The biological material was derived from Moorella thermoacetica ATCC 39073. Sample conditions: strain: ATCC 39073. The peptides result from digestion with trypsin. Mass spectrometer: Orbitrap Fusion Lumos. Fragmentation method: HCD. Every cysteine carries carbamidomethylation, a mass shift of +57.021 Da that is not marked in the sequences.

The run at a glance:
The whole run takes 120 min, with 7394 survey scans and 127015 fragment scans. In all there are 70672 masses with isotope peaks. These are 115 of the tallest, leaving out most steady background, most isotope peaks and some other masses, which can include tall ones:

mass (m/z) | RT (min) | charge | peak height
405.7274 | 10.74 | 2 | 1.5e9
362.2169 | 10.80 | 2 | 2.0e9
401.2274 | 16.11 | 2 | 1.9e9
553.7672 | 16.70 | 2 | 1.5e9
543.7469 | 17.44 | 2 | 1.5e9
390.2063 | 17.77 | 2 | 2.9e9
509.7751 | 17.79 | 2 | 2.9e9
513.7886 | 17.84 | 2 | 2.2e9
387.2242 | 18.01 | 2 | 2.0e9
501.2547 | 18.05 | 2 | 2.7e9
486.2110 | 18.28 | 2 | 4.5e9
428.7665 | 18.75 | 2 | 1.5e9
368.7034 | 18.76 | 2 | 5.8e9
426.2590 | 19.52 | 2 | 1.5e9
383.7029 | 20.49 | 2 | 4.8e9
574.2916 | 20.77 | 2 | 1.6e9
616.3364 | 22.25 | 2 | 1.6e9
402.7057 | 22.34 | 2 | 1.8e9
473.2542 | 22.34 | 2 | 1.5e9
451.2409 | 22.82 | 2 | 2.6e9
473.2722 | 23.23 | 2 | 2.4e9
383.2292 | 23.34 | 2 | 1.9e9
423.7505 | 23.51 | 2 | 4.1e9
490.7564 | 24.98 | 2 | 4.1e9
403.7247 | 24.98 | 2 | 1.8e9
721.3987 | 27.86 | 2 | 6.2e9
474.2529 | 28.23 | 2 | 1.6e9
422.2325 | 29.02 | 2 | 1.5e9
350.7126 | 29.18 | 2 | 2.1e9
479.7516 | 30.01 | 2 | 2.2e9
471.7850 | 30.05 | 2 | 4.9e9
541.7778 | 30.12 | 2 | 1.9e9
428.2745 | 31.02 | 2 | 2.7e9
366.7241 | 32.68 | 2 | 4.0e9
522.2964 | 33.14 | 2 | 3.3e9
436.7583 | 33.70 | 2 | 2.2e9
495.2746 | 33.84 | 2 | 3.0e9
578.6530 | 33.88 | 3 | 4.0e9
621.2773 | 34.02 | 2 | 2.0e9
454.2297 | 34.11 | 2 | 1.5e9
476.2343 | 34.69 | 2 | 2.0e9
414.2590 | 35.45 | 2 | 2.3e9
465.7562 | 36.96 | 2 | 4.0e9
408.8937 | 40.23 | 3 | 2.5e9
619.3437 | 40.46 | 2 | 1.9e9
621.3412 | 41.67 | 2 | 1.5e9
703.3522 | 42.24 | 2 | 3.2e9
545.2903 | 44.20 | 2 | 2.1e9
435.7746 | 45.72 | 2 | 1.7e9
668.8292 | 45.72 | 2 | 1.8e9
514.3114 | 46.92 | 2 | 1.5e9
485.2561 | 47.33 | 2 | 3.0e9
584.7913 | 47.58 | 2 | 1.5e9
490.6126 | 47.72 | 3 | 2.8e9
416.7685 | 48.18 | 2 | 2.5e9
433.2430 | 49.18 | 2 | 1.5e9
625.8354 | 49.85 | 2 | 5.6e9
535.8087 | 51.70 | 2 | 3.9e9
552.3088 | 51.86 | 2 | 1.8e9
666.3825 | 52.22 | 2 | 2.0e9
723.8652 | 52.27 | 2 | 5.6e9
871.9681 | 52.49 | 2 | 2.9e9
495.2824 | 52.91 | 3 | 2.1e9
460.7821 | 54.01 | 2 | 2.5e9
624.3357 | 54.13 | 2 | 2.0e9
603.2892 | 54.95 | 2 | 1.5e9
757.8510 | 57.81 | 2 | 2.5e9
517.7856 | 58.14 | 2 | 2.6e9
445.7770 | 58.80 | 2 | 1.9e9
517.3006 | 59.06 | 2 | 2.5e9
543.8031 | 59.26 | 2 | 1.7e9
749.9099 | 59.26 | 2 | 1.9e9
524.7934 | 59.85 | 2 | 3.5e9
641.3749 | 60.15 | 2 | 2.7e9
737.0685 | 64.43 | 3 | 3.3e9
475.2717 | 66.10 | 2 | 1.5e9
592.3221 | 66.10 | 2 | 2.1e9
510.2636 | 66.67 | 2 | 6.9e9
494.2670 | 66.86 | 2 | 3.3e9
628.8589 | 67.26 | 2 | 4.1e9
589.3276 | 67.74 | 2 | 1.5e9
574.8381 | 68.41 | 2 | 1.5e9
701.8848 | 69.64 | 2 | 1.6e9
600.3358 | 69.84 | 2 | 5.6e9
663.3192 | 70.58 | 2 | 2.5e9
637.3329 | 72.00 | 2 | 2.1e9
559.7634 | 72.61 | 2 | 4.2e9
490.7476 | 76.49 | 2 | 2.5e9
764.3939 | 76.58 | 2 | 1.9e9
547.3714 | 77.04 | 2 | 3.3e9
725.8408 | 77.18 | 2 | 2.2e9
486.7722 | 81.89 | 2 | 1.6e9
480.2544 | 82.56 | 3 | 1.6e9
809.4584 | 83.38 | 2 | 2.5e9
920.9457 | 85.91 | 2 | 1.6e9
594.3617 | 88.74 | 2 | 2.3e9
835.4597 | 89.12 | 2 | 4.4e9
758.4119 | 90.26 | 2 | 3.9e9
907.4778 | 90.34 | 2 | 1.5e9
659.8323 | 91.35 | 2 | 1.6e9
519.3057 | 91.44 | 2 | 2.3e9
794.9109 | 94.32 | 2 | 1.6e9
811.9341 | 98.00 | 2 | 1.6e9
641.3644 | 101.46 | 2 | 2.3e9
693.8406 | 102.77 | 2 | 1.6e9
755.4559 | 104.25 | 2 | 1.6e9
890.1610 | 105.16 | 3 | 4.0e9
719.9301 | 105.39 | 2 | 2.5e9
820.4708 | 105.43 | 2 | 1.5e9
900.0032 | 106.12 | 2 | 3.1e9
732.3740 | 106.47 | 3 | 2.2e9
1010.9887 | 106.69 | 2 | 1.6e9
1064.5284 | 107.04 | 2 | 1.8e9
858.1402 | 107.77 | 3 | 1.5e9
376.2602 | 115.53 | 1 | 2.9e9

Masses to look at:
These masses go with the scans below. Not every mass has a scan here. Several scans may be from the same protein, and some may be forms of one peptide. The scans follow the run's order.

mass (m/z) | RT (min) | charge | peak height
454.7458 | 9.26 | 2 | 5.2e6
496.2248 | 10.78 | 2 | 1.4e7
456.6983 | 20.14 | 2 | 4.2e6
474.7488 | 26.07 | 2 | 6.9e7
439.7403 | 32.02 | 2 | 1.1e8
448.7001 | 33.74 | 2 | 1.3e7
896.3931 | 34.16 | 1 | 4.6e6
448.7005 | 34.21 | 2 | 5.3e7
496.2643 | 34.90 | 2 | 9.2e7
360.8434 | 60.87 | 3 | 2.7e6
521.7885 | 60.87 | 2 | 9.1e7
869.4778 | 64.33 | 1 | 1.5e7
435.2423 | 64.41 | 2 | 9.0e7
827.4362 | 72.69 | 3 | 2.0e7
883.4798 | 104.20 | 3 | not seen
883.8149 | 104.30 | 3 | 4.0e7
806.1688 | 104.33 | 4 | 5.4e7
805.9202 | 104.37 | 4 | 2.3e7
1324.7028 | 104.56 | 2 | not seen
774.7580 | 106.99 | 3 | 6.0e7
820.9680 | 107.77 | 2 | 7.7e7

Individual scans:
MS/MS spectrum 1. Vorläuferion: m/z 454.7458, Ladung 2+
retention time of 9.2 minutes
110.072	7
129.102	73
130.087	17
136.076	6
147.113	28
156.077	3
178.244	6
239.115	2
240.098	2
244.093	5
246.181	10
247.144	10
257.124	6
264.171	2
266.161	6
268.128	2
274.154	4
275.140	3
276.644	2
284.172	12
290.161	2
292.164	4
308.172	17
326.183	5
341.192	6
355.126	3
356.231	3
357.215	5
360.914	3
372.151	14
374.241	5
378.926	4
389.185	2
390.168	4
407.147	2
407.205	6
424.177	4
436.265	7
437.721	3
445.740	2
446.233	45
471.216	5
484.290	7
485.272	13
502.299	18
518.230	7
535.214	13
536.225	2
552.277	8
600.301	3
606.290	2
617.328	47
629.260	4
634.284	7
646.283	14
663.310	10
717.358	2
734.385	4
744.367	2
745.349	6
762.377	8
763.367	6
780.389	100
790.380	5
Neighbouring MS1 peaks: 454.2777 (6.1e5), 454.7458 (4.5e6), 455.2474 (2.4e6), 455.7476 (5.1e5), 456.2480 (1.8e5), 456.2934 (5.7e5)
Best candidate: KYDQQVK, very high
From: Copper amine oxidase-like protein (Moth_1790, Q2RHJ8)
Assigned peaks: {"y6": 780.389, "y1-H2O": 129.102, "y5": 617.328, "parent-NH3 2+": 446.233, "y1": 147.113, "y4": 502.299, "y1-NH3": 130.087, "b5-NH3": 646.283, "int DQQ": 372.151, "y4-NH3": 485.272, "int YDQQ": 535.214, "b5": 663.310, "y2": 246.181, "b6": 762.377, "y4-H2O": 484.290, "b4-NH3": 518.230, "b6-NH3": 745.349, "imm Y": 136.076, "int QQ": 257.124, "y6-NH3": 763.367, "int DQQV": 471.216, "int DQ": 244.093, "y3": 374.241, "y3-NH3": 357.215, "b3-NH3": 390.168, "a6": 734.385, "b2": 292.164, "b2-H2O": 274.154, "y3-H2O": 356.231, "b2-NH3": 275.140, "y5-NH3": 600.301, "b3-H2O": 389.185, "parent-H2O 2+": 445.740, "b4 2+": 268.128, "a2": 264.171, "b6-H2O": 744.367}

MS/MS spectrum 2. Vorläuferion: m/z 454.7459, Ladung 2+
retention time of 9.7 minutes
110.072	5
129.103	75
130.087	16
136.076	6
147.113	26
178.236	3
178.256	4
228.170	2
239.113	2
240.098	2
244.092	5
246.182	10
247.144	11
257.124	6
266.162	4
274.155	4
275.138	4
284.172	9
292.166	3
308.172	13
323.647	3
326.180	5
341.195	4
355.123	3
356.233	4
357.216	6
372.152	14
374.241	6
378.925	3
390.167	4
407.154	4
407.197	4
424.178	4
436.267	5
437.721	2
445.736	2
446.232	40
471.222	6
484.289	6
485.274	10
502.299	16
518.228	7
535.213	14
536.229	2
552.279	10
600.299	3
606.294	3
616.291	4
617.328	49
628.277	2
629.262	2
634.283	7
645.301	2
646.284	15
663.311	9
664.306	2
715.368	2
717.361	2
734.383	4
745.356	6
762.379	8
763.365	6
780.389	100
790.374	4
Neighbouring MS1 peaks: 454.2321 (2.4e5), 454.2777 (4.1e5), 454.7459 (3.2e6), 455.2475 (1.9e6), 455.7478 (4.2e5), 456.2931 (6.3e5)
Same precursor as scan 1 and at about the same time. The peaks in common include that scan's b5, b6, y1, y2, y3, y4, y5 and y6.
Best candidate: KYDQQVK, very high
From: Copper amine oxidase-like protein (Moth_1790, Q2RHJ8)
Assigned peaks: {"y6": 780.389, "y1-H2O": 129.103, "y5": 617.328, "parent-NH3 2+": 446.232, "y1": 147.113, "y1-NH3": 130.087, "y4": 502.299, "b5-NH3": 646.284, "int DQQ": 372.152, "int YDQQ": 535.213, "y2": 246.182, "y4-NH3": 485.274, "b5": 663.311, "b6": 762.379, "b4-NH3": 518.228, "y6-NH3": 763.365, "int QQ": 257.124, "int DQQV": 471.222, "y3": 374.241, "imm Y": 136.076, "y4-H2O": 484.289, "b6-NH3": 745.356, "y3-NH3": 357.216, "int DQ": 244.092, "int YDQ": 407.154, "b3": 407.197, "a6": 734.383, "b2-NH3": 275.138, "b2-H2O": 274.155, "b3-NH3": 390.167, "b2": 292.166, "y5-NH3": 600.299, "b5-NH3 2+": 323.647, "y2-H2O": 228.170, "b5-H2O": 645.301, "parent-H2O 2+": 445.736}

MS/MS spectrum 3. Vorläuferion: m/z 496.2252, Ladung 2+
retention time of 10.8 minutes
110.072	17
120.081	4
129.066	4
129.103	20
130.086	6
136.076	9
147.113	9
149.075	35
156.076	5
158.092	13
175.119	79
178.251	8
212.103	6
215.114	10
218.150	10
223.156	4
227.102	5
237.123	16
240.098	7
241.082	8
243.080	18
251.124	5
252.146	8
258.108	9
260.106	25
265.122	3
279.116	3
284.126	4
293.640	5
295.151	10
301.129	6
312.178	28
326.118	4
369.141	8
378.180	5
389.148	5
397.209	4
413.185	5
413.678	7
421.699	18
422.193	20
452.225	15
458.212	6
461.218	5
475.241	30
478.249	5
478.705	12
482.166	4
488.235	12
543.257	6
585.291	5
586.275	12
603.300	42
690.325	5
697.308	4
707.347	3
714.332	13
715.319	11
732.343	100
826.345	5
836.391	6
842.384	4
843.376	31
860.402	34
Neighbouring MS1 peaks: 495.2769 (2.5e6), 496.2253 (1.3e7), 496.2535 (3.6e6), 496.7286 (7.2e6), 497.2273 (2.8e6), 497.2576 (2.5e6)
Best candidate: MQEQYHR, very high
From: Copper amine oxidase-like protein (Moth_1790, Q2RHJ8)
Assigned peaks: {"y5": 732.343, "y1": 175.119, "y4": 603.300, "y6": 860.402, "y6-NH3": 843.376, "y3": 475.241, "y2": 312.178, "b2": 260.106, "y6-NH3 2+": 422.193, "y6-H2O 2+": 421.699, "b2-NH3": 243.080, "imm H": 110.072, "y5-H2O": 714.332, "y1-NH3": 158.092, "y4-NH3": 586.275, "y5-NH3": 715.319, "y2-NH3": 295.151, "int QE": 258.108, "imm Y": 136.076, "int QE-H2O": 240.098, "int YH": 301.129, "y3-NH3": 458.212, "b3": 389.148, "y4-H2O": 585.291, "y4-NH3 2+": 293.640, "y6-H2O": 842.384}
Probable second peptide in the scan: REQEFQR (2+), giving b4 543.257, b5 690.325, y5 707.347, y6 836.391

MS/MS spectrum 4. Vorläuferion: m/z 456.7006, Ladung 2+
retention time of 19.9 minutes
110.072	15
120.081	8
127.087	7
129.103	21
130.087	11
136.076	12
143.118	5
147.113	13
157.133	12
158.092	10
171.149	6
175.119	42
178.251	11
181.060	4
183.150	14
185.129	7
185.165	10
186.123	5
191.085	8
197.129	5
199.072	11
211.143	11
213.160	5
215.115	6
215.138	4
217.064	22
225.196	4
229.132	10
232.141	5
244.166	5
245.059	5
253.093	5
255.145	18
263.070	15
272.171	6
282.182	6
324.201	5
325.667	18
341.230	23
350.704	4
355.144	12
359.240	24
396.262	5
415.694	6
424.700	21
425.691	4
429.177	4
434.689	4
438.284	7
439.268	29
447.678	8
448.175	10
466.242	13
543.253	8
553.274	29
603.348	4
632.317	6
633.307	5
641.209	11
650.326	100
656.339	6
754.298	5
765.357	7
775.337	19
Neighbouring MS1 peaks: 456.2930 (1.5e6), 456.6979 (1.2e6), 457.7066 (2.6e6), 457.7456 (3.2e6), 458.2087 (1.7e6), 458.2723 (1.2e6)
Best candidate: M(+15.99)DPSSFGR, high
From: Copper amine oxidase-like protein (Moth_1790, Q2RHJ8)
Assigned peaks: {"y6": 650.326, "y1": 175.119, "y5": 553.274, "parent-CH4SO 2+": 424.700, "y6 2+": 325.667, "b2": 263.070, "y4": 466.242, "b2-CH4SO": 199.072, "y1-NH3": 158.092, "imm F": 120.081, "y7": 765.357, "y6-H2O": 632.317, "y2-NH3": 215.115, "y2": 232.141, "b2-H2O": 245.059}

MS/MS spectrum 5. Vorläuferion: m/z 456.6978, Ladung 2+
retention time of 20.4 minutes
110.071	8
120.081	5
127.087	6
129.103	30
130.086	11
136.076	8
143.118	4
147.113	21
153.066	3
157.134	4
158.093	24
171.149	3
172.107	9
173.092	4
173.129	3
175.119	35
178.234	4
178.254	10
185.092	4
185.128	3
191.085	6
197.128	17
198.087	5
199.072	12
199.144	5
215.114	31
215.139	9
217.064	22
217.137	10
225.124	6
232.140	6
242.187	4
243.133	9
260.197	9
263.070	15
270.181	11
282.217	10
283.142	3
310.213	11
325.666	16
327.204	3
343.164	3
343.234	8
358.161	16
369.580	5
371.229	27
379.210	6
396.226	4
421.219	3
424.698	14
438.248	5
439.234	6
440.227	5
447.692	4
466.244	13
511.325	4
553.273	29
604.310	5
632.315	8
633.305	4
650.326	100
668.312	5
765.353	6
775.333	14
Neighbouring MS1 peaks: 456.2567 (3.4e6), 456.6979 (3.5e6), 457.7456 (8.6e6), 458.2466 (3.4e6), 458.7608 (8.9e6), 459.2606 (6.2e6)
The same precursor as scan 4. Shared peaks include that scan's b2, y1, y2, y4, y5, y6, y6 2+ and y7.
Best candidate: M(+15.99)DPSSFGR, very high
From: Copper amine oxidase-like protein (Moth_1790, Q2RHJ8)
Assigned peaks: {"y6": 650.326, "y1": 175.119, "y2-NH3": 215.114, "y5": 553.273, "y1-NH3": 158.093, "y6 2+": 325.666, "b2": 263.070, "parent-CH4SO 2+": 424.698, "y4": 466.244, "b2-CH4SO": 199.072, "y6-H2O": 632.315, "y3": 379.210, "y2": 232.140, "y7": 765.353, "imm F": 120.081, "y6-NH3": 633.305, "int PS": 185.092, "parent-H2O 2+": 447.692}

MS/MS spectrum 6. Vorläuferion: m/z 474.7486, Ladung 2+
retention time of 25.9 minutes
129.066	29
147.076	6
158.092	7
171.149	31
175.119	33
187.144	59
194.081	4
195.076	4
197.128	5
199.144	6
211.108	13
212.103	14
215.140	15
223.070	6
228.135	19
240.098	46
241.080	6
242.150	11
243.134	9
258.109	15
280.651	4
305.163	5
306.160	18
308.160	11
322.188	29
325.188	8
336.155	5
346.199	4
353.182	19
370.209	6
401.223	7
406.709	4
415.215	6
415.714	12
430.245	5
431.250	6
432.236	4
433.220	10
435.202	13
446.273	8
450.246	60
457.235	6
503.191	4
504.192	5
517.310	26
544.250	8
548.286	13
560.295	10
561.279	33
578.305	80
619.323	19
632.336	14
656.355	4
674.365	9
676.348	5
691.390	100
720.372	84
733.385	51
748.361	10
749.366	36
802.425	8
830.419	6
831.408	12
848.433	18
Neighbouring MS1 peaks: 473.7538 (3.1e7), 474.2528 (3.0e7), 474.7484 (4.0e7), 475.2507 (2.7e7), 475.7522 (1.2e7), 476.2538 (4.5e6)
Best candidate: EQLQQFR, very high
From: Copper amine oxidase-like protein (Moth_1790, Q2RHJ8)
Assigned peaks: {"y5": 691.390, "y4": 578.305, "y3": 450.246, "b2-H2O": 240.098, "y4-NH3": 561.279, "y1": 175.119, "y2": 322.188, "b3-H2O": 353.182, "b2": 258.109, "int QL": 242.150, "y3-NH3": 433.220, "y4-H2O": 560.295, "y5-NH3": 674.365, "y6-NH3": 802.425, "y1-NH3": 158.092, "int QLQ": 370.209, "b2-NH3": 241.080, "y2-NH3": 305.163, "y3-H2O": 432.236, "y5 2+": 346.199}
Probable second peptide in the scan: VQTAIEMR (2+), giving b2 228.135, y2 306.160, y3 435.202, y4 548.286, y5 619.323, y6 720.372, y7 848.433

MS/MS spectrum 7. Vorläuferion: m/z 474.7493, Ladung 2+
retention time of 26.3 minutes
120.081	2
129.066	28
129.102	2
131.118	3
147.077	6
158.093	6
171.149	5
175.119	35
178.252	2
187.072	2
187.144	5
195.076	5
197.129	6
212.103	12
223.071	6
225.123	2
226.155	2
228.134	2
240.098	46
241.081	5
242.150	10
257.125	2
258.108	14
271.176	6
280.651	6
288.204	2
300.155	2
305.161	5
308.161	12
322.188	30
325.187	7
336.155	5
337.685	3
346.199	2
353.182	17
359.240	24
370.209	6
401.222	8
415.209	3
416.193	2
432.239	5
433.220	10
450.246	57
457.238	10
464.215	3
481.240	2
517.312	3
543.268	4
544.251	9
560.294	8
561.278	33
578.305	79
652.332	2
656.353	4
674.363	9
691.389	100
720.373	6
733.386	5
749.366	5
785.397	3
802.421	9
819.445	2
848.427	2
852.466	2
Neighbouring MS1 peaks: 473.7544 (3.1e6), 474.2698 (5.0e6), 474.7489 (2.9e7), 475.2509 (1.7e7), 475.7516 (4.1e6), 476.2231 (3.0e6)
The same precursor as scan 6 and at about the same time. The peaks in common include that scan's b2, y1, y2, y3, y4, y5 and y5 2+.
Best candidate: EQLQQFR, very high
From: Copper amine oxidase-like protein (Moth_1790, Q2RHJ8)
Assigned peaks: {"y5": 691.389, "y4": 578.305, "y3": 450.246, "b2-H2O": 240.098, "y1": 175.119, "y4-NH3": 561.278, "y2": 322.188, "b3-H2O": 353.182, "b2": 258.108, "int QL": 242.150, "y3-NH3": 433.220, "y5-NH3": 674.363, "y6-NH3": 802.421, "y4-H2O": 560.294, "int QLQ": 370.209, "y1-NH3": 158.093, "b2-NH3": 241.081, "y3-H2O": 432.239, "y2-NH3": 305.161, "y5-NH3 2+": 337.685, "b4-H2O": 481.240, "int QQ": 257.125, "y6": 819.445, "y5 2+": 346.199, "imm F": 120.081}

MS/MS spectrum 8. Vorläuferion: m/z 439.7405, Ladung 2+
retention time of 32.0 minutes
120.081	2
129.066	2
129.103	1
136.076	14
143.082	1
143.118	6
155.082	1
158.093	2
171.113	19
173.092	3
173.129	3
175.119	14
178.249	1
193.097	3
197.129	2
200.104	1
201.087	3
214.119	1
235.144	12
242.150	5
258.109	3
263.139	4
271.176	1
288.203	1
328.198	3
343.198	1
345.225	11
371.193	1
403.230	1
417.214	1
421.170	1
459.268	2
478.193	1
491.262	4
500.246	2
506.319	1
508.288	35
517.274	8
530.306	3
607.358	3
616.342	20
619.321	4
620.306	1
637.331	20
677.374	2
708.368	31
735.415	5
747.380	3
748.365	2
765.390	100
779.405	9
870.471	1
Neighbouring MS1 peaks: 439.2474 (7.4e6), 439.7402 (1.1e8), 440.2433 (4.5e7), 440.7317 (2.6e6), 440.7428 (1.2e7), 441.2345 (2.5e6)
Best candidate: LGAEYGIR, low; else IGAEYGIR, low
From: Copper amine oxidase-like protein (Moth_1790, Q2RHJ8)
Assigned peaks (best match): {"y7": 765.390, "y4": 508.288, "y6": 708.368, "y5": 637.331, "b2": 171.113, "imm Y": 136.076, "y1": 175.119, "y3": 345.225, "a2": 143.118, "b3": 242.150, "y5-H2O": 619.321, "y4-NH3": 491.262, "int AE-CO": 173.092, "int AE": 201.087, "y7-H2O": 747.380, "y3-NH3": 328.198, "int GAE": 258.109, "y7-NH3": 748.365, "y1-NH3": 158.093, "int GA": 129.066, "y2-NH3": 271.176, "a4": 343.198, "y5-NH3": 620.306, "int GAEY": 421.170, "y2": 288.203, "b4": 371.193}

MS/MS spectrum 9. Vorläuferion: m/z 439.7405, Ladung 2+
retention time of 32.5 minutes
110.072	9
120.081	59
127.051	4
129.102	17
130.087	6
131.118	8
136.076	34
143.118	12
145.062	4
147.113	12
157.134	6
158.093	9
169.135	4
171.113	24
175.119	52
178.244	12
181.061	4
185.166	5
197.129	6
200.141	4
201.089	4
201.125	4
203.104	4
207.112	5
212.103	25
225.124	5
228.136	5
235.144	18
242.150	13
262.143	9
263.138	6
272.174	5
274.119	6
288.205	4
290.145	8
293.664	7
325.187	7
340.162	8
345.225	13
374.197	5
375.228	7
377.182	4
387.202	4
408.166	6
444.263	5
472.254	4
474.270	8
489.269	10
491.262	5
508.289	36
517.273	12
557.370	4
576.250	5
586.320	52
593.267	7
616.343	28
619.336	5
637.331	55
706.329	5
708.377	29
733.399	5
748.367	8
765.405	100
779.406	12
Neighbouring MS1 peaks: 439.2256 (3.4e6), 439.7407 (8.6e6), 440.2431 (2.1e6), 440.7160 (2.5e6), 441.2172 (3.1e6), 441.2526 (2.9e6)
Best candidate: LGAEYGIR, low; else IGAEYGIR, low
From: Copper amine oxidase-like protein (Moth_1790, Q2RHJ8)
Assigned peaks (best match): {"y5": 637.331, "y1": 175.119, "y4": 508.289, "imm Y": 136.076, "b2": 171.113, "y3": 345.225, "b3": 242.150, "a2": 143.118, "y1-NH3": 158.093, "y7-NH3": 748.367, "y4-NH3": 491.262, "y7-H2O 2+": 374.197, "y2": 288.205}

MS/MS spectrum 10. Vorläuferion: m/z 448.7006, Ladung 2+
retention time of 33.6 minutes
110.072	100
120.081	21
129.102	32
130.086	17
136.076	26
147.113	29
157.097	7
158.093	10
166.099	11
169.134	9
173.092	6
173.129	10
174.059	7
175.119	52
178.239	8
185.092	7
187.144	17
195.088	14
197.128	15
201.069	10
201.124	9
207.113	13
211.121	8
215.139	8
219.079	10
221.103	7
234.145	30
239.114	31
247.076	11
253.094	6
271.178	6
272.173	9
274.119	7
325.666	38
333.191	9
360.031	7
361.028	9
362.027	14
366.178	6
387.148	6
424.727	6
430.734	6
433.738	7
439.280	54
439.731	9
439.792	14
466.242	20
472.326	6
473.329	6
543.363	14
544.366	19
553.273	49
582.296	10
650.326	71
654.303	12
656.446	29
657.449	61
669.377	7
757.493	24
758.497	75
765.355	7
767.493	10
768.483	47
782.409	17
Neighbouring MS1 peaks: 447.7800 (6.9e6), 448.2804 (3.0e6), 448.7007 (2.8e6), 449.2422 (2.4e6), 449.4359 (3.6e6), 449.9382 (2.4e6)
Against scan 5, this peptide measures about 15.99 Da lighter. Recurring here: scan 5's y1, y4, y5, y6, y6 2+ and y7. Shifted by that mass: scan 5's b2 to 247.076.
Best candidate: MDPSSFGR, very high
From: Copper amine oxidase-like protein (Moth_1790, Q2RHJ8)
Assigned peaks: {"y6": 650.326, "y1": 175.119, "y5": 553.273, "y6 2+": 325.666, "imm F": 120.081, "y4": 466.242, "b2": 247.076, "a2": 219.079, "y1-NH3": 158.093, "y7": 765.355}
Probable second peptide in the scan: HTLAALLR (2+), giving b2 239.114, y4 472.326, y5 543.363, y6 656.446, y7 757.493

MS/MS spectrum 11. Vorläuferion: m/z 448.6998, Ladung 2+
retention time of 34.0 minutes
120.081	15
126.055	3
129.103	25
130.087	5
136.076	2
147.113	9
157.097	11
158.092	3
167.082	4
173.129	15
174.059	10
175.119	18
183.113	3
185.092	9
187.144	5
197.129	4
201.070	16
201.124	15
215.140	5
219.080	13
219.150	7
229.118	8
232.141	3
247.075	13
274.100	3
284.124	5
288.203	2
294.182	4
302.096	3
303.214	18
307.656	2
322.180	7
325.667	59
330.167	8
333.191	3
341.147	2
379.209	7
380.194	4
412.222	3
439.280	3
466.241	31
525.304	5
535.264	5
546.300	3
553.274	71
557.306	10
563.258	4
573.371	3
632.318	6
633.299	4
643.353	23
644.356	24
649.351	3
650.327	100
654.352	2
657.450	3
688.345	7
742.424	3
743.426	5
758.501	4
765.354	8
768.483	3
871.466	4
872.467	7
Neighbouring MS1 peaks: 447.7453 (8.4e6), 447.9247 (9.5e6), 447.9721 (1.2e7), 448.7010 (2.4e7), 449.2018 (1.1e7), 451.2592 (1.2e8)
The same precursor as scan 10 and at about the same time. Recurring here: that scan's b2, y1, y4, y5, y6, y6 2+ and y7.
Best candidate: MDPSSFGR, very high
From: Copper amine oxidase-like protein (Moth_1790, Q2RHJ8)
Assigned peaks: {"y6": 650.327, "y5": 553.274, "y6 2+": 325.667, "y4": 466.241, "y1": 175.119, "imm F": 120.081, "b2": 247.075, "a2": 219.080, "int PS": 185.092, "y7": 765.354, "y3": 379.209, "y6-H2O": 632.318, "y5-H2O": 535.264, "y6-NH3": 633.299, "int PS-H2O": 167.082, "y1-NH3": 158.092, "y2": 232.141}
Probable second peptide in the scan: GVITVEVPAGDKR (3+), giving b2 157.097, y2 303.214, y5 546.300, y6 643.353, y7 742.424, y8 871.466

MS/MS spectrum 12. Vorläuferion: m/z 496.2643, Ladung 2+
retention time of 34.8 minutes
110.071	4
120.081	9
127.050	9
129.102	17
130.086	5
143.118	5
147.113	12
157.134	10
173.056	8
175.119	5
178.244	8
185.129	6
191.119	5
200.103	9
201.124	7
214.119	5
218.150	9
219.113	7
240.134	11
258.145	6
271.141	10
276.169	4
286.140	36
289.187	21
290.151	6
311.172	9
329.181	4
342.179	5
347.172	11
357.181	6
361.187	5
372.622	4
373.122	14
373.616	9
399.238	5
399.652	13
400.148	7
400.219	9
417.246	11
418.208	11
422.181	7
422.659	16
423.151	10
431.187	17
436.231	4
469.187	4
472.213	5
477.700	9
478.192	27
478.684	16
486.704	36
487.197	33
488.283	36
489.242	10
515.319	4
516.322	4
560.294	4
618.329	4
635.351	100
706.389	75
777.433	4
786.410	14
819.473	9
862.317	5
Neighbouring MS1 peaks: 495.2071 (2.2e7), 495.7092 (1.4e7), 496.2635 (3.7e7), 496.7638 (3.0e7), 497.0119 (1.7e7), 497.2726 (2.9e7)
Best candidate: GDLAFAQAAK, very high
From: Copper amine oxidase-like protein (Moth_1790, Q2RHJ8)
Assigned peaks: {"y6": 635.351, "y7": 706.389, "y5": 488.283, "b3": 286.140, "y3": 289.187, "y1-H2O": 129.102, "y1": 147.113, "int AFAQ": 418.208, "int FAQ": 347.172, "y4": 417.246, "int LA-CO": 157.134, "int AQA": 271.141, "y4-NH3": 400.219, "y2": 218.150, "int AQ": 200.103, "imm F": 120.081, "y8": 819.473, "b2": 173.056, "int AF": 219.113, "y2-NH3": 201.124, "int LA": 185.129, "b4": 357.181, "a3": 258.145, "int AFA": 290.151, "y4-H2O": 399.238, "y1-NH3": 130.086, "int AF-CO": 191.119, "int AQAA": 342.179, "a4": 329.181, "y6-NH3": 618.329}

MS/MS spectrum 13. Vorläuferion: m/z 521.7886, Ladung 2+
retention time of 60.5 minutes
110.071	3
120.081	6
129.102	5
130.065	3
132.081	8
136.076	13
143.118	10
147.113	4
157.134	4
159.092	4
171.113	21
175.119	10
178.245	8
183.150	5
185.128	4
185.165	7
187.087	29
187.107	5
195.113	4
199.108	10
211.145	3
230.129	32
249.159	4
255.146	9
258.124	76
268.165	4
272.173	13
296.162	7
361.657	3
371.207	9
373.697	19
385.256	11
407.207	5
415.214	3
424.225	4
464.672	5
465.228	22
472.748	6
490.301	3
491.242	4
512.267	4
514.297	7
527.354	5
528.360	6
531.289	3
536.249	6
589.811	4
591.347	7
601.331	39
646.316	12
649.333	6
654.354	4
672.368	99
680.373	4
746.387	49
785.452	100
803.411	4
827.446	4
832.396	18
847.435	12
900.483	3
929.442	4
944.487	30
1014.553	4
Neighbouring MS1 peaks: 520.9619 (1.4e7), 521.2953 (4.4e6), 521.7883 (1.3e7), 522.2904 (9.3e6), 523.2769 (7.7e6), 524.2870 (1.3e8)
Best candidate: AWIASEIPR, very high
From: Copper amine oxidase-like protein (Moth_1790, Q2RHJ8)
Assigned peaks: {"y7": 785.452, "y6": 672.368, "b2": 258.124, "y5": 601.331, "a2": 230.129, "y2": 272.173, "y3": 385.256, "y1": 175.119, "y2-NH3": 255.146, "b3": 371.207, "y4": 514.297, "int IA": 185.128, "imm W": 159.092, "int IA-CO": 157.134, "y6-H2O": 654.354}
Probable second peptide in the scan: LPWDENIR (2+), giving b2 211.145, y4 531.289, y5 646.316, y6 832.396, y7 929.442

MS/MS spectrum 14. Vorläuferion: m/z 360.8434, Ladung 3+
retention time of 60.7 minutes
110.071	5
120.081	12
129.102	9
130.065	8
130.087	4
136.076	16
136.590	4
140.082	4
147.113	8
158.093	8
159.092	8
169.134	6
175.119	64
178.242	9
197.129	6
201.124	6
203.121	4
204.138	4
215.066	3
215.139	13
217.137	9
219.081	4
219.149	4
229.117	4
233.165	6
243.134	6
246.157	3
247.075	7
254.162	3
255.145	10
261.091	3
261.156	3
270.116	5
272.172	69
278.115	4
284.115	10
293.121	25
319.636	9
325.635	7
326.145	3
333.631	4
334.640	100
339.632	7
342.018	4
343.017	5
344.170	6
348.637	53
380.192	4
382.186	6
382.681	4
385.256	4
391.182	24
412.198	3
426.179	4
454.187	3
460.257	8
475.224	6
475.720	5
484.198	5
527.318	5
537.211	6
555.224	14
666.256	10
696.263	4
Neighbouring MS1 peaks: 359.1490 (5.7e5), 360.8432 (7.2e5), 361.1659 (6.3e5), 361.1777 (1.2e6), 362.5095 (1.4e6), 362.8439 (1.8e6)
Against scan 13, the neutral mass is about 37.95 Da heavier. Shared peaks include scan 13's y1, y2 and y3.
Best candidate: AWIASEIPR plus a calcium ion in place of two protons (+37.947 Da), site not determined, high
From: Copper amine oxidase-like protein (Moth_1790, Q2RHJ8)
Assigned peaks: {"y2": 272.172, "y1": 175.119, "y2-NH3": 255.145, "y1-NH3": 158.093, "imm W": 159.092, "y3": 385.256, "b6": 696.263, "y2 2+": 136.590, "y2-H2O": 254.162}

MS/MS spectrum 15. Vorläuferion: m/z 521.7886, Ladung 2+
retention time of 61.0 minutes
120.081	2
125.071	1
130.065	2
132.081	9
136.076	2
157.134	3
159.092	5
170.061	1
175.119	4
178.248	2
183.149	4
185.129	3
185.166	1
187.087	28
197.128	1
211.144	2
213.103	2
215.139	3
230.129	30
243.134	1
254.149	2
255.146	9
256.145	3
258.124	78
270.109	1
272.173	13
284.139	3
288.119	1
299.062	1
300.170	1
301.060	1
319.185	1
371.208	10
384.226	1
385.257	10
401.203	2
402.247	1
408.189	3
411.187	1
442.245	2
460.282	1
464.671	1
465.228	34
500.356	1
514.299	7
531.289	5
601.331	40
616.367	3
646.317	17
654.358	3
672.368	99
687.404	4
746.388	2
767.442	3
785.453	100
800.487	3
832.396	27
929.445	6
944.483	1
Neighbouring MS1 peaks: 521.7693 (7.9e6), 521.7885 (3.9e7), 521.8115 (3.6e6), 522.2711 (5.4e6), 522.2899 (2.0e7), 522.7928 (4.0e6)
Same precursor as scan 13. Recurring here: scan 13's b3, y1, y2, y3, y4, y5, y6 and y7.
Best candidate: AWIASEIPR, very high
From: Copper amine oxidase-like protein (Moth_1790, Q2RHJ8)
Assigned peaks: {"y7": 785.453, "y6": 672.368, "b2": 258.124, "y5": 601.331, "a2": 230.129, "y2": 272.173, "y3": 385.257, "b3": 371.208, "y2-NH3": 255.146, "y4": 514.299, "imm W": 159.092, "y1": 175.119, "y6-H2O": 654.358, "int EI-CO": 215.139, "int IA": 185.129, "int IA-CO": 157.134, "y7-H2O": 767.442, "int IASE": 401.203, "b4": 442.245, "int WI": 300.170, "int EI": 243.134, "y7-H2O 2+": 384.226, "int ASE": 288.119, "int ASE-H2O": 270.109}
Probable second peptide in the scan: LPWDENIR (2+), giving b2 211.144, y3 402.247, y4 531.289, y5 646.317, y6 832.396, y7 929.445

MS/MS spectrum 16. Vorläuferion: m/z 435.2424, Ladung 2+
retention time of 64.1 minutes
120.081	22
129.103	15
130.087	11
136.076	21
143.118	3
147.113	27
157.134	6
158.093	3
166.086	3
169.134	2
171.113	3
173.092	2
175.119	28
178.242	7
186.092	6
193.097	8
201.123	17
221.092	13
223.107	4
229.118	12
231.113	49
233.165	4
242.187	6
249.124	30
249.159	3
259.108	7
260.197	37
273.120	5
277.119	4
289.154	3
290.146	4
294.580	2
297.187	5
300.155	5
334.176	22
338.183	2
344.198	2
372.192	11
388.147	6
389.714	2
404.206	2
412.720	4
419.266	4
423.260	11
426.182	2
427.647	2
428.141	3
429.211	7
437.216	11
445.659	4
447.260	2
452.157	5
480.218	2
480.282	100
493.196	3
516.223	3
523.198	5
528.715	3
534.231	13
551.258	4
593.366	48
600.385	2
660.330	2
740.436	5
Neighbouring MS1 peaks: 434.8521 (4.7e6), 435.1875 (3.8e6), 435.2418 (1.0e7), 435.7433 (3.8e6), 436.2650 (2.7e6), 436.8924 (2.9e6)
Best candidate: EFLGYLK, very high
From: Copper amine oxidase-like protein (Moth_1790, Q2RHJ8)
Assigned peaks: {"y4": 480.282, "y5": 593.366, "y2": 260.197, "a2": 249.124, "y1": 147.113, "imm F": 120.081, "int LGY": 334.176, "imm Y": 136.076, "y1-H2O": 129.103, "int GY": 221.092, "y3": 423.260, "y1-NH3": 130.087, "b3-H2O": 372.192, "int GY-CO": 193.097, "b2-H2O": 259.108, "b4-H2O": 429.211, "y2-H2O": 242.187, "y6": 740.436, "y5 2+": 297.187, "b2": 277.119, "int LG": 171.113, "int LG-CO": 143.118, "int LGYL": 447.260}

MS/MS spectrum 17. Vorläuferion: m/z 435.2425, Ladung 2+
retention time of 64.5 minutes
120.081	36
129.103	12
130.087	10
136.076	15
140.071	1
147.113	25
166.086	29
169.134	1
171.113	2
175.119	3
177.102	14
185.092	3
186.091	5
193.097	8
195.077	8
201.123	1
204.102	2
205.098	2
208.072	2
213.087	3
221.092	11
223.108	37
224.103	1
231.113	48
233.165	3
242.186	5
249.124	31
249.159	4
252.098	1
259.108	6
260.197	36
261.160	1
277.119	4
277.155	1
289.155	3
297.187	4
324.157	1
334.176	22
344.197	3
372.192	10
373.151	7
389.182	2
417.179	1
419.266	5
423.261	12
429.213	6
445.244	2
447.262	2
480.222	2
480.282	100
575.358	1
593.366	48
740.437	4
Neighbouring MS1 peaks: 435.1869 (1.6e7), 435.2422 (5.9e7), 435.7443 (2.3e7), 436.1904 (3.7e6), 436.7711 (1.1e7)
Same precursor as scan 16 and at about the same time. Recurring here: that scan's b2, y1, y2, y3, y4, y5, y5 2+ and y6.
Best candidate: EFLGYLK, very high
From: Copper amine oxidase-like protein (Moth_1790, Q2RHJ8)
Assigned peaks: {"y4": 480.282, "y5": 593.366, "imm F": 120.081, "y2": 260.197, "a2": 249.124, "y1": 147.113, "int LGY": 334.176, "imm Y": 136.076, "y3": 423.261, "y1-H2O": 129.103, "int GY": 221.092, "b3-H2O": 372.192, "y1-NH3": 130.087, "int GY-CO": 193.097, "b2-H2O": 259.108, "b4-H2O": 429.213, "y2-H2O": 242.186, "y5 2+": 297.187, "b2": 277.119, "y6": 740.437, "int YL-CO": 249.159, "int FL-CO": 233.165, "int LG": 171.113, "int LGYL": 447.262, "int FL": 261.160, "int YL": 277.155}

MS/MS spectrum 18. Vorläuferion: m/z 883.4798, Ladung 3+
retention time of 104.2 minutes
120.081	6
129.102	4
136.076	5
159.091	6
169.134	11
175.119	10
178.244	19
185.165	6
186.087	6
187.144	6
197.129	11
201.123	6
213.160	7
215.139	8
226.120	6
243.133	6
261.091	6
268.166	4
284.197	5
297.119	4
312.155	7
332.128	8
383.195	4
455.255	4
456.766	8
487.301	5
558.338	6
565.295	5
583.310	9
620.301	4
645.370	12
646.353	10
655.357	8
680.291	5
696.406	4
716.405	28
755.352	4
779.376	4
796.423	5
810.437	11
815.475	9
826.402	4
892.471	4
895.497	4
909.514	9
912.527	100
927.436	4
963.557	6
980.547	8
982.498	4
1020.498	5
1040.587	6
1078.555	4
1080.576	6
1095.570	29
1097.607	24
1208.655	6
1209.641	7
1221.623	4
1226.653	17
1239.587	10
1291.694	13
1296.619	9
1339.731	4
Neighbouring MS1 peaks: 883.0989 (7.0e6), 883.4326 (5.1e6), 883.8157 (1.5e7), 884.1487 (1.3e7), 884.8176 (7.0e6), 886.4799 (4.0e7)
Best candidate: LPDGTVLNVADITIEGQPVASAAQLR, very high
From: Copper amine oxidase-like protein (Moth_1790, Q2RHJ8)
Assigned peaks: {"y9": 912.527, "b11": 1095.570, "y7": 716.405, "y11": 1097.607, "y12": 1226.653, "b13-H2O": 1291.694, "y6": 645.370, "int PV-CO": 169.134, "int PV": 197.129, "b8": 810.437, "y1": 175.119, "y8": 815.475, "b6": 583.310, "b9": 909.514, "int IT": 215.139, "y9 2+": 456.766, "b10": 980.547, "int VL": 213.160, "int IT-CO": 187.144, "int TV": 201.123, "y11-NH3": 1080.576, "int GQ": 186.087, "y10": 1040.587, "int VL-CO": 185.165, "int IE": 243.133, "y5": 558.338, "int QP": 226.120, "b12": 1208.655, "y4": 487.301, "b6-H2O": 565.295, "int PVA": 268.166, "y13": 1339.731, "b9-NH3": 892.471, "y9-NH3": 895.497, "b4": 383.195}

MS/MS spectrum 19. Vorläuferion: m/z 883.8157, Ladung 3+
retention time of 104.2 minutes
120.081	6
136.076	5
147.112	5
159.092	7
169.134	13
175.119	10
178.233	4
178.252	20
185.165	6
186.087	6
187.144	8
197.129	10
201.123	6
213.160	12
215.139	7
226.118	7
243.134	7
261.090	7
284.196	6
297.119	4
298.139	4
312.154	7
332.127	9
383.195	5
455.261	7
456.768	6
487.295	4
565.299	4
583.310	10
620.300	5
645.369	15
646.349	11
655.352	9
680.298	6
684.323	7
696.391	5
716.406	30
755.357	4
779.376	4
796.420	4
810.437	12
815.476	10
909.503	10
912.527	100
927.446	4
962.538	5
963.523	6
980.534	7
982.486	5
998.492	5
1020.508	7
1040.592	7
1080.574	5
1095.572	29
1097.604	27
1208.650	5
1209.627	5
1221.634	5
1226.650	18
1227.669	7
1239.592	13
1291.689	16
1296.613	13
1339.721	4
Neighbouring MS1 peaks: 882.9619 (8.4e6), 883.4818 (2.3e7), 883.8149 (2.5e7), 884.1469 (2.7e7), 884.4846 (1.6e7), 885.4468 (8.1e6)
Best candidate: LPDGTVLNVADITIEGQPVASAAQLR via the M+1 peak, very high
From: Copper amine oxidase-like protein (Moth_1790, Q2RHJ8)
Assigned peaks: {"y9": 912.527, "y7": 716.406, "b11": 1095.572, "y11": 1097.604, "y12": 1226.650, "b13-H2O": 1291.689, "y6": 645.369, "int PV-CO": 169.134, "b8": 810.437, "int VL": 213.160, "b6": 583.310, "b9": 909.503, "y1": 175.119, "int PV": 197.129, "y8": 815.476, "int IT-CO": 187.144, "b10": 980.534, "int IT": 215.139, "int QP": 226.118, "int IE": 243.134, "y10": 1040.592, "int VL-CO": 185.165, "int TV": 201.123, "y9 2+": 456.768, "int GQ": 186.087, "b10-NH3": 963.523, "b4": 383.195, "b7": 696.391, "y11-NH3": 1080.574, "b10-H2O": 962.538, "b12": 1208.650, "y12-NH3": 1209.627, "y4": 487.295, "y13": 1339.721, "b6-H2O": 565.299}

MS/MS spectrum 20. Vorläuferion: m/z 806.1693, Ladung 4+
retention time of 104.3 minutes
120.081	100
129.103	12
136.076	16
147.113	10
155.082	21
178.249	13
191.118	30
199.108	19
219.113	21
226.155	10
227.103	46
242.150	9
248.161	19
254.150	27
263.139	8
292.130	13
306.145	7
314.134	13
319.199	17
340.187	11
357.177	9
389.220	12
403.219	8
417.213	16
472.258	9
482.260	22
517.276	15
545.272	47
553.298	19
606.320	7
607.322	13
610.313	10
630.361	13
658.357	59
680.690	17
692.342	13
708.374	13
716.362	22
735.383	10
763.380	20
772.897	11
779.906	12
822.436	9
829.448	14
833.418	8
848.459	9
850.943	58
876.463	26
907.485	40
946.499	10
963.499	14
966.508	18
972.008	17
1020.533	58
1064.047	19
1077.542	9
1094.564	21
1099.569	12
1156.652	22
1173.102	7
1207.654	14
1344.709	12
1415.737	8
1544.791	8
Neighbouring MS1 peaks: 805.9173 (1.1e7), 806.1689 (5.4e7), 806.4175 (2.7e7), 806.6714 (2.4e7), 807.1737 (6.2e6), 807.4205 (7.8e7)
Best candidate: FAPGVYGAIFASPEIGVEAHIQHLYAYATK via the M+1 peak, very high
From: Copper amine oxidase-like protein (Moth_1790, Q2RHJ8)
Assigned peaks: {"imm F": 120.081, "y15 2+": 850.943, "y18 2+": 1020.533, "int PGVYGA": 545.272, "int PE": 227.103, "y16 2+": 907.485, "a2": 191.118, "int PGV": 254.150, "b9": 876.463, "y6": 716.362, "y4": 482.260, "b2": 219.113, "int PG": 155.082, "b11": 1094.564, "b8": 763.380, "y2": 248.161, "b21 2+": 1064.047, "y5": 553.298, "int PE-CO": 199.108, "y8": 966.508, "y17 2+": 972.008, "y3": 319.199, "y18 3+": 680.690, "imm Y": 136.076, "int PGVY": 417.213, "y17-NH3 2+": 963.499, "y7": 829.448, "y10": 1207.654, "b7": 692.342, "int YGA": 292.130, "y12 2+": 708.374, "int SPE": 314.134, "y20 2+": 1099.569, "y1-H2O": 129.103, "y11": 1344.709, "int GAIF": 389.220, "int PEI": 340.187, "y13 2+": 772.897, "y1": 147.113, "a8": 735.383, "y14 2+": 822.436, "b5": 472.258, "int GVEA": 357.177, "int IQ": 242.150, "y9-NH3": 1077.542, "int VY": 263.139, "y10 3+": 403.219, "y12": 1415.737, "y13": 1544.791, "y21 2+": 1173.102, "int FAS": 306.145}

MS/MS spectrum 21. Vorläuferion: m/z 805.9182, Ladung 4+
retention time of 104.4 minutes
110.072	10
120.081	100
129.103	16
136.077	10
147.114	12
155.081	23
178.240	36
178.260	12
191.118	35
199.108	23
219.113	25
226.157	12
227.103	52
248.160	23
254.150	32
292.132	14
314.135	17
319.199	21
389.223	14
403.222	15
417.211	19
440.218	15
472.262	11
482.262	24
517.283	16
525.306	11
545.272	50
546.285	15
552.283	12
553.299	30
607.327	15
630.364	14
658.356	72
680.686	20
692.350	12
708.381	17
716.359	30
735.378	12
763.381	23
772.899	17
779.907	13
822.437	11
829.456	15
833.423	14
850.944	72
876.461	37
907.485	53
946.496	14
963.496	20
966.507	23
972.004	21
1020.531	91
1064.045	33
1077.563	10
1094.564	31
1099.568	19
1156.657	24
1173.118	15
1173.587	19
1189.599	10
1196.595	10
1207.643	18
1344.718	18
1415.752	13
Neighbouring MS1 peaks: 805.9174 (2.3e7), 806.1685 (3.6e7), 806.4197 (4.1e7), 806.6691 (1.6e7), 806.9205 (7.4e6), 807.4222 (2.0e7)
Best candidate: FAPGVYGAIFASPEIGVEAHIQHLYAYATK, very high
From: Copper amine oxidase-like protein (Moth_1790, Q2RHJ8)
Assigned peaks: {"imm F": 120.081, "y18 2+": 1020.531, "y15 2+": 850.944, "y16 2+": 907.485, "int PE": 227.103, "int PGVYGA": 545.272, "b9": 876.461, "a2": 191.118, "b21 2+": 1064.045, "int PGV": 254.150, "b11": 1094.564, "y6": 716.359, "y5": 553.299, "b2": 219.113, "y4": 482.262, "b8": 763.381, "y2": 248.160, "y8": 966.507, "int PE-CO": 199.108, "int PG": 155.081, "y17 2+": 972.004, "y3": 319.199, "y17-NH3 2+": 963.496, "y18 3+": 680.686, "y20 2+": 1099.568, "y11": 1344.718, "y10": 1207.643, "int SPE": 314.135, "y13 2+": 772.899, "y12 2+": 708.381, "y1-H2O": 129.103, "y7": 829.456, "y21 2+": 1173.118, "y10 3+": 403.222, "int YGA": 292.132, "y12": 1415.752, "y1": 147.114, "b7": 692.350, "y14 2+": 822.437, "b5": 472.262, "b23 2+": 1196.595, "imm Y": 136.077, "imm H": 110.072}

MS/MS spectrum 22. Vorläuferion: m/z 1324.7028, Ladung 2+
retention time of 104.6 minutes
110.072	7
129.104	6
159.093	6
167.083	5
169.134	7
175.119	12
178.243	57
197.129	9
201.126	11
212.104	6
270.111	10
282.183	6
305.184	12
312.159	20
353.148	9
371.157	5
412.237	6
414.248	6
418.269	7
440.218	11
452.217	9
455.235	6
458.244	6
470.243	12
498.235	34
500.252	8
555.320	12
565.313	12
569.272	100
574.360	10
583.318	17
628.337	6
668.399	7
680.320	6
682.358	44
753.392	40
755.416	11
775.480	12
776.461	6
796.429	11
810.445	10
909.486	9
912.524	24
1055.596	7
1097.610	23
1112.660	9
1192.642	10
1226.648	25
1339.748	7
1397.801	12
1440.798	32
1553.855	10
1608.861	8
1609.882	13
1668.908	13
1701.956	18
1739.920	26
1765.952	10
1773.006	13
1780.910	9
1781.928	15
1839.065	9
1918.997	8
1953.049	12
The same neutral mass as scan 18, at another charge and at about the same time. The peaks in common include scan 18's b6, b8, y1, y9, y11, y12 and y13.
Best candidate: LPDGTVLNVADITIEGQPVASAAQLR, high
From: Copper amine oxidase-like protein (Moth_1790, Q2RHJ8)
Assigned peaks: {"y14": 1440.798, "y17": 1739.920, "y12": 1226.648, "y9": 912.524, "y11": 1097.610, "b6": 583.318, "y16": 1668.908, "y1": 175.119, "y19": 1953.049, "a6": 555.320, "y15": 1553.855, "int PDG": 270.111, "b8": 810.445, "b9": 909.486, "b16": 1608.861, "y13": 1339.748, "y6-NH3": 628.337, "int PDGT": 371.157}

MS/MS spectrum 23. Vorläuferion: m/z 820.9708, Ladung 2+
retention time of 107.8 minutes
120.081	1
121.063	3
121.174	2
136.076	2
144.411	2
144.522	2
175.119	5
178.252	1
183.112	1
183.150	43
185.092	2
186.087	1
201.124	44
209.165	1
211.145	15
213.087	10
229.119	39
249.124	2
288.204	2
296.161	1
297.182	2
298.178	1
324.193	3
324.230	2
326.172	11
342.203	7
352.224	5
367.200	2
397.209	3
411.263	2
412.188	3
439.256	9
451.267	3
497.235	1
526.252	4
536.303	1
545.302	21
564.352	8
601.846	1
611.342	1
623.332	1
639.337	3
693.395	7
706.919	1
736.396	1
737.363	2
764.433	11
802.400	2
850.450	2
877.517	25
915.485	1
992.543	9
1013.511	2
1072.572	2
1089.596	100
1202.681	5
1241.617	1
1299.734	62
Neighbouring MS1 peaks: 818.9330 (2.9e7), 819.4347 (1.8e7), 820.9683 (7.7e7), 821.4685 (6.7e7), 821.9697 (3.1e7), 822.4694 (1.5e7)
Best candidate: DLLPIPDLAELYLR, very high
From: Copper amine oxidase-like protein (Moth_1790, Q2RHJ8)
Assigned peaks: {"y9": 1089.596, "y11": 1299.734, "a2": 201.124, "int LP-CO": 183.150, "b2": 229.119, "y9 2+": 545.302, "int LP": 211.145, "int IPD": 326.172, "int PD": 213.087, "y8": 992.543, "b4": 439.256, "y4": 564.352, "b3": 342.203, "y5": 693.395, "y1": 175.119, "y10": 1202.681, "int PDLAE": 526.252, "y3": 451.267, "int PDLAEL": 639.337, "b3-H2O": 324.193, "int PDLA": 397.209, "y9-NH3": 1072.572, "a4": 411.263, "int PD-CO": 185.092, "imm Y": 136.076, "int LLP": 324.230, "y2": 288.204, "y12 2+": 706.919, "y10 2+": 601.846}
Probable second peptide in the scan: NADVDLYISFDNVR (2+), giving b2 186.087, y6 737.363, y7 850.450, y8 1013.511, y10 1241.617

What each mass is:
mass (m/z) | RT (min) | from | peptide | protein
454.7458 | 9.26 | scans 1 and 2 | KYDQQVK | Copper amine oxidase-like protein (Q2RHJ8)
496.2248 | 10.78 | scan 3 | MQEQYHR | Copper amine oxidase-like protein (Q2RHJ8)
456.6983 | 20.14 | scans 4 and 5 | M(+15.99)DPSSFGR | Copper amine oxidase-like protein (Q2RHJ8)
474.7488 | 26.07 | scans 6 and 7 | EQLQQFR | Copper amine oxidase-like protein (Q2RHJ8)
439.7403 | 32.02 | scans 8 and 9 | LGAEYGIR (I or L uncertain) | Copper amine oxidase-like protein (Q2RHJ8)
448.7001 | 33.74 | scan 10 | MDPSSFGR | Copper amine oxidase-like protein (Q2RHJ8)
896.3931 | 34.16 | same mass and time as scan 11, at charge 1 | MDPSSFGR | Copper amine oxidase-like protein (Q2RHJ8)
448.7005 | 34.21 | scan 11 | MDPSSFGR | Copper amine oxidase-like protein (Q2RHJ8)
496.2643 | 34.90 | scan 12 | GDLAFAQAAK | Copper amine oxidase-like protein (Q2RHJ8)
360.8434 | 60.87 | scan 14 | AWIASEIPR with a calcium ion in place of two protons (+37.947 Da); the site is not settled | Copper amine oxidase-like protein (Q2RHJ8)
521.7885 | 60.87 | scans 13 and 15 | AWIASEIPR | Copper amine oxidase-like protein (Q2RHJ8)
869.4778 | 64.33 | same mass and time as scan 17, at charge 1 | EFLGYLK | Copper amine oxidase-like protein (Q2RHJ8)
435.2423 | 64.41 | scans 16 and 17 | EFLGYLK | Copper amine oxidase-like protein (Q2RHJ8)
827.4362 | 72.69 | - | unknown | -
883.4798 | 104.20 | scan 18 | LPDGTVLNVADITIEGQPVASAAQLR | Copper amine oxidase-like protein (Q2RHJ8)
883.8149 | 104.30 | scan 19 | LPDGTVLNVADITIEGQPVASAAQLR via the M+1 peak | Copper amine oxidase-like protein (Q2RHJ8)
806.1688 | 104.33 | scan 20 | FAPGVYGAIFASPEIGVEAHIQHLYAYATK via the M+1 peak | Copper amine oxidase-like protein (Q2RHJ8)
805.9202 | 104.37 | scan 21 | FAPGVYGAIFASPEIGVEAHIQHLYAYATK | Copper amine oxidase-like protein (Q2RHJ8)
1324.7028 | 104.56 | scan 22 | LPDGTVLNVADITIEGQPVASAAQLR | Copper amine oxidase-like protein (Q2RHJ8)
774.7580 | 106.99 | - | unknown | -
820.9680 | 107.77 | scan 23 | DLLPIPDLAELYLR | Copper amine oxidase-like protein (Q2RHJ8)

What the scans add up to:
- Scans 1, 2, 3, 4, 5, 6, 7, 8, 9, 10, 11, 12, 13, 14, 15, 16, 17, 18, 19, 20, 21, 22 and 23: 11 peptides of Copper amine oxidase-like protein (Moth_1790, Q2RHJ8). These scans cover residues 194-257, 262-300 and 344-373 of its 428 residues.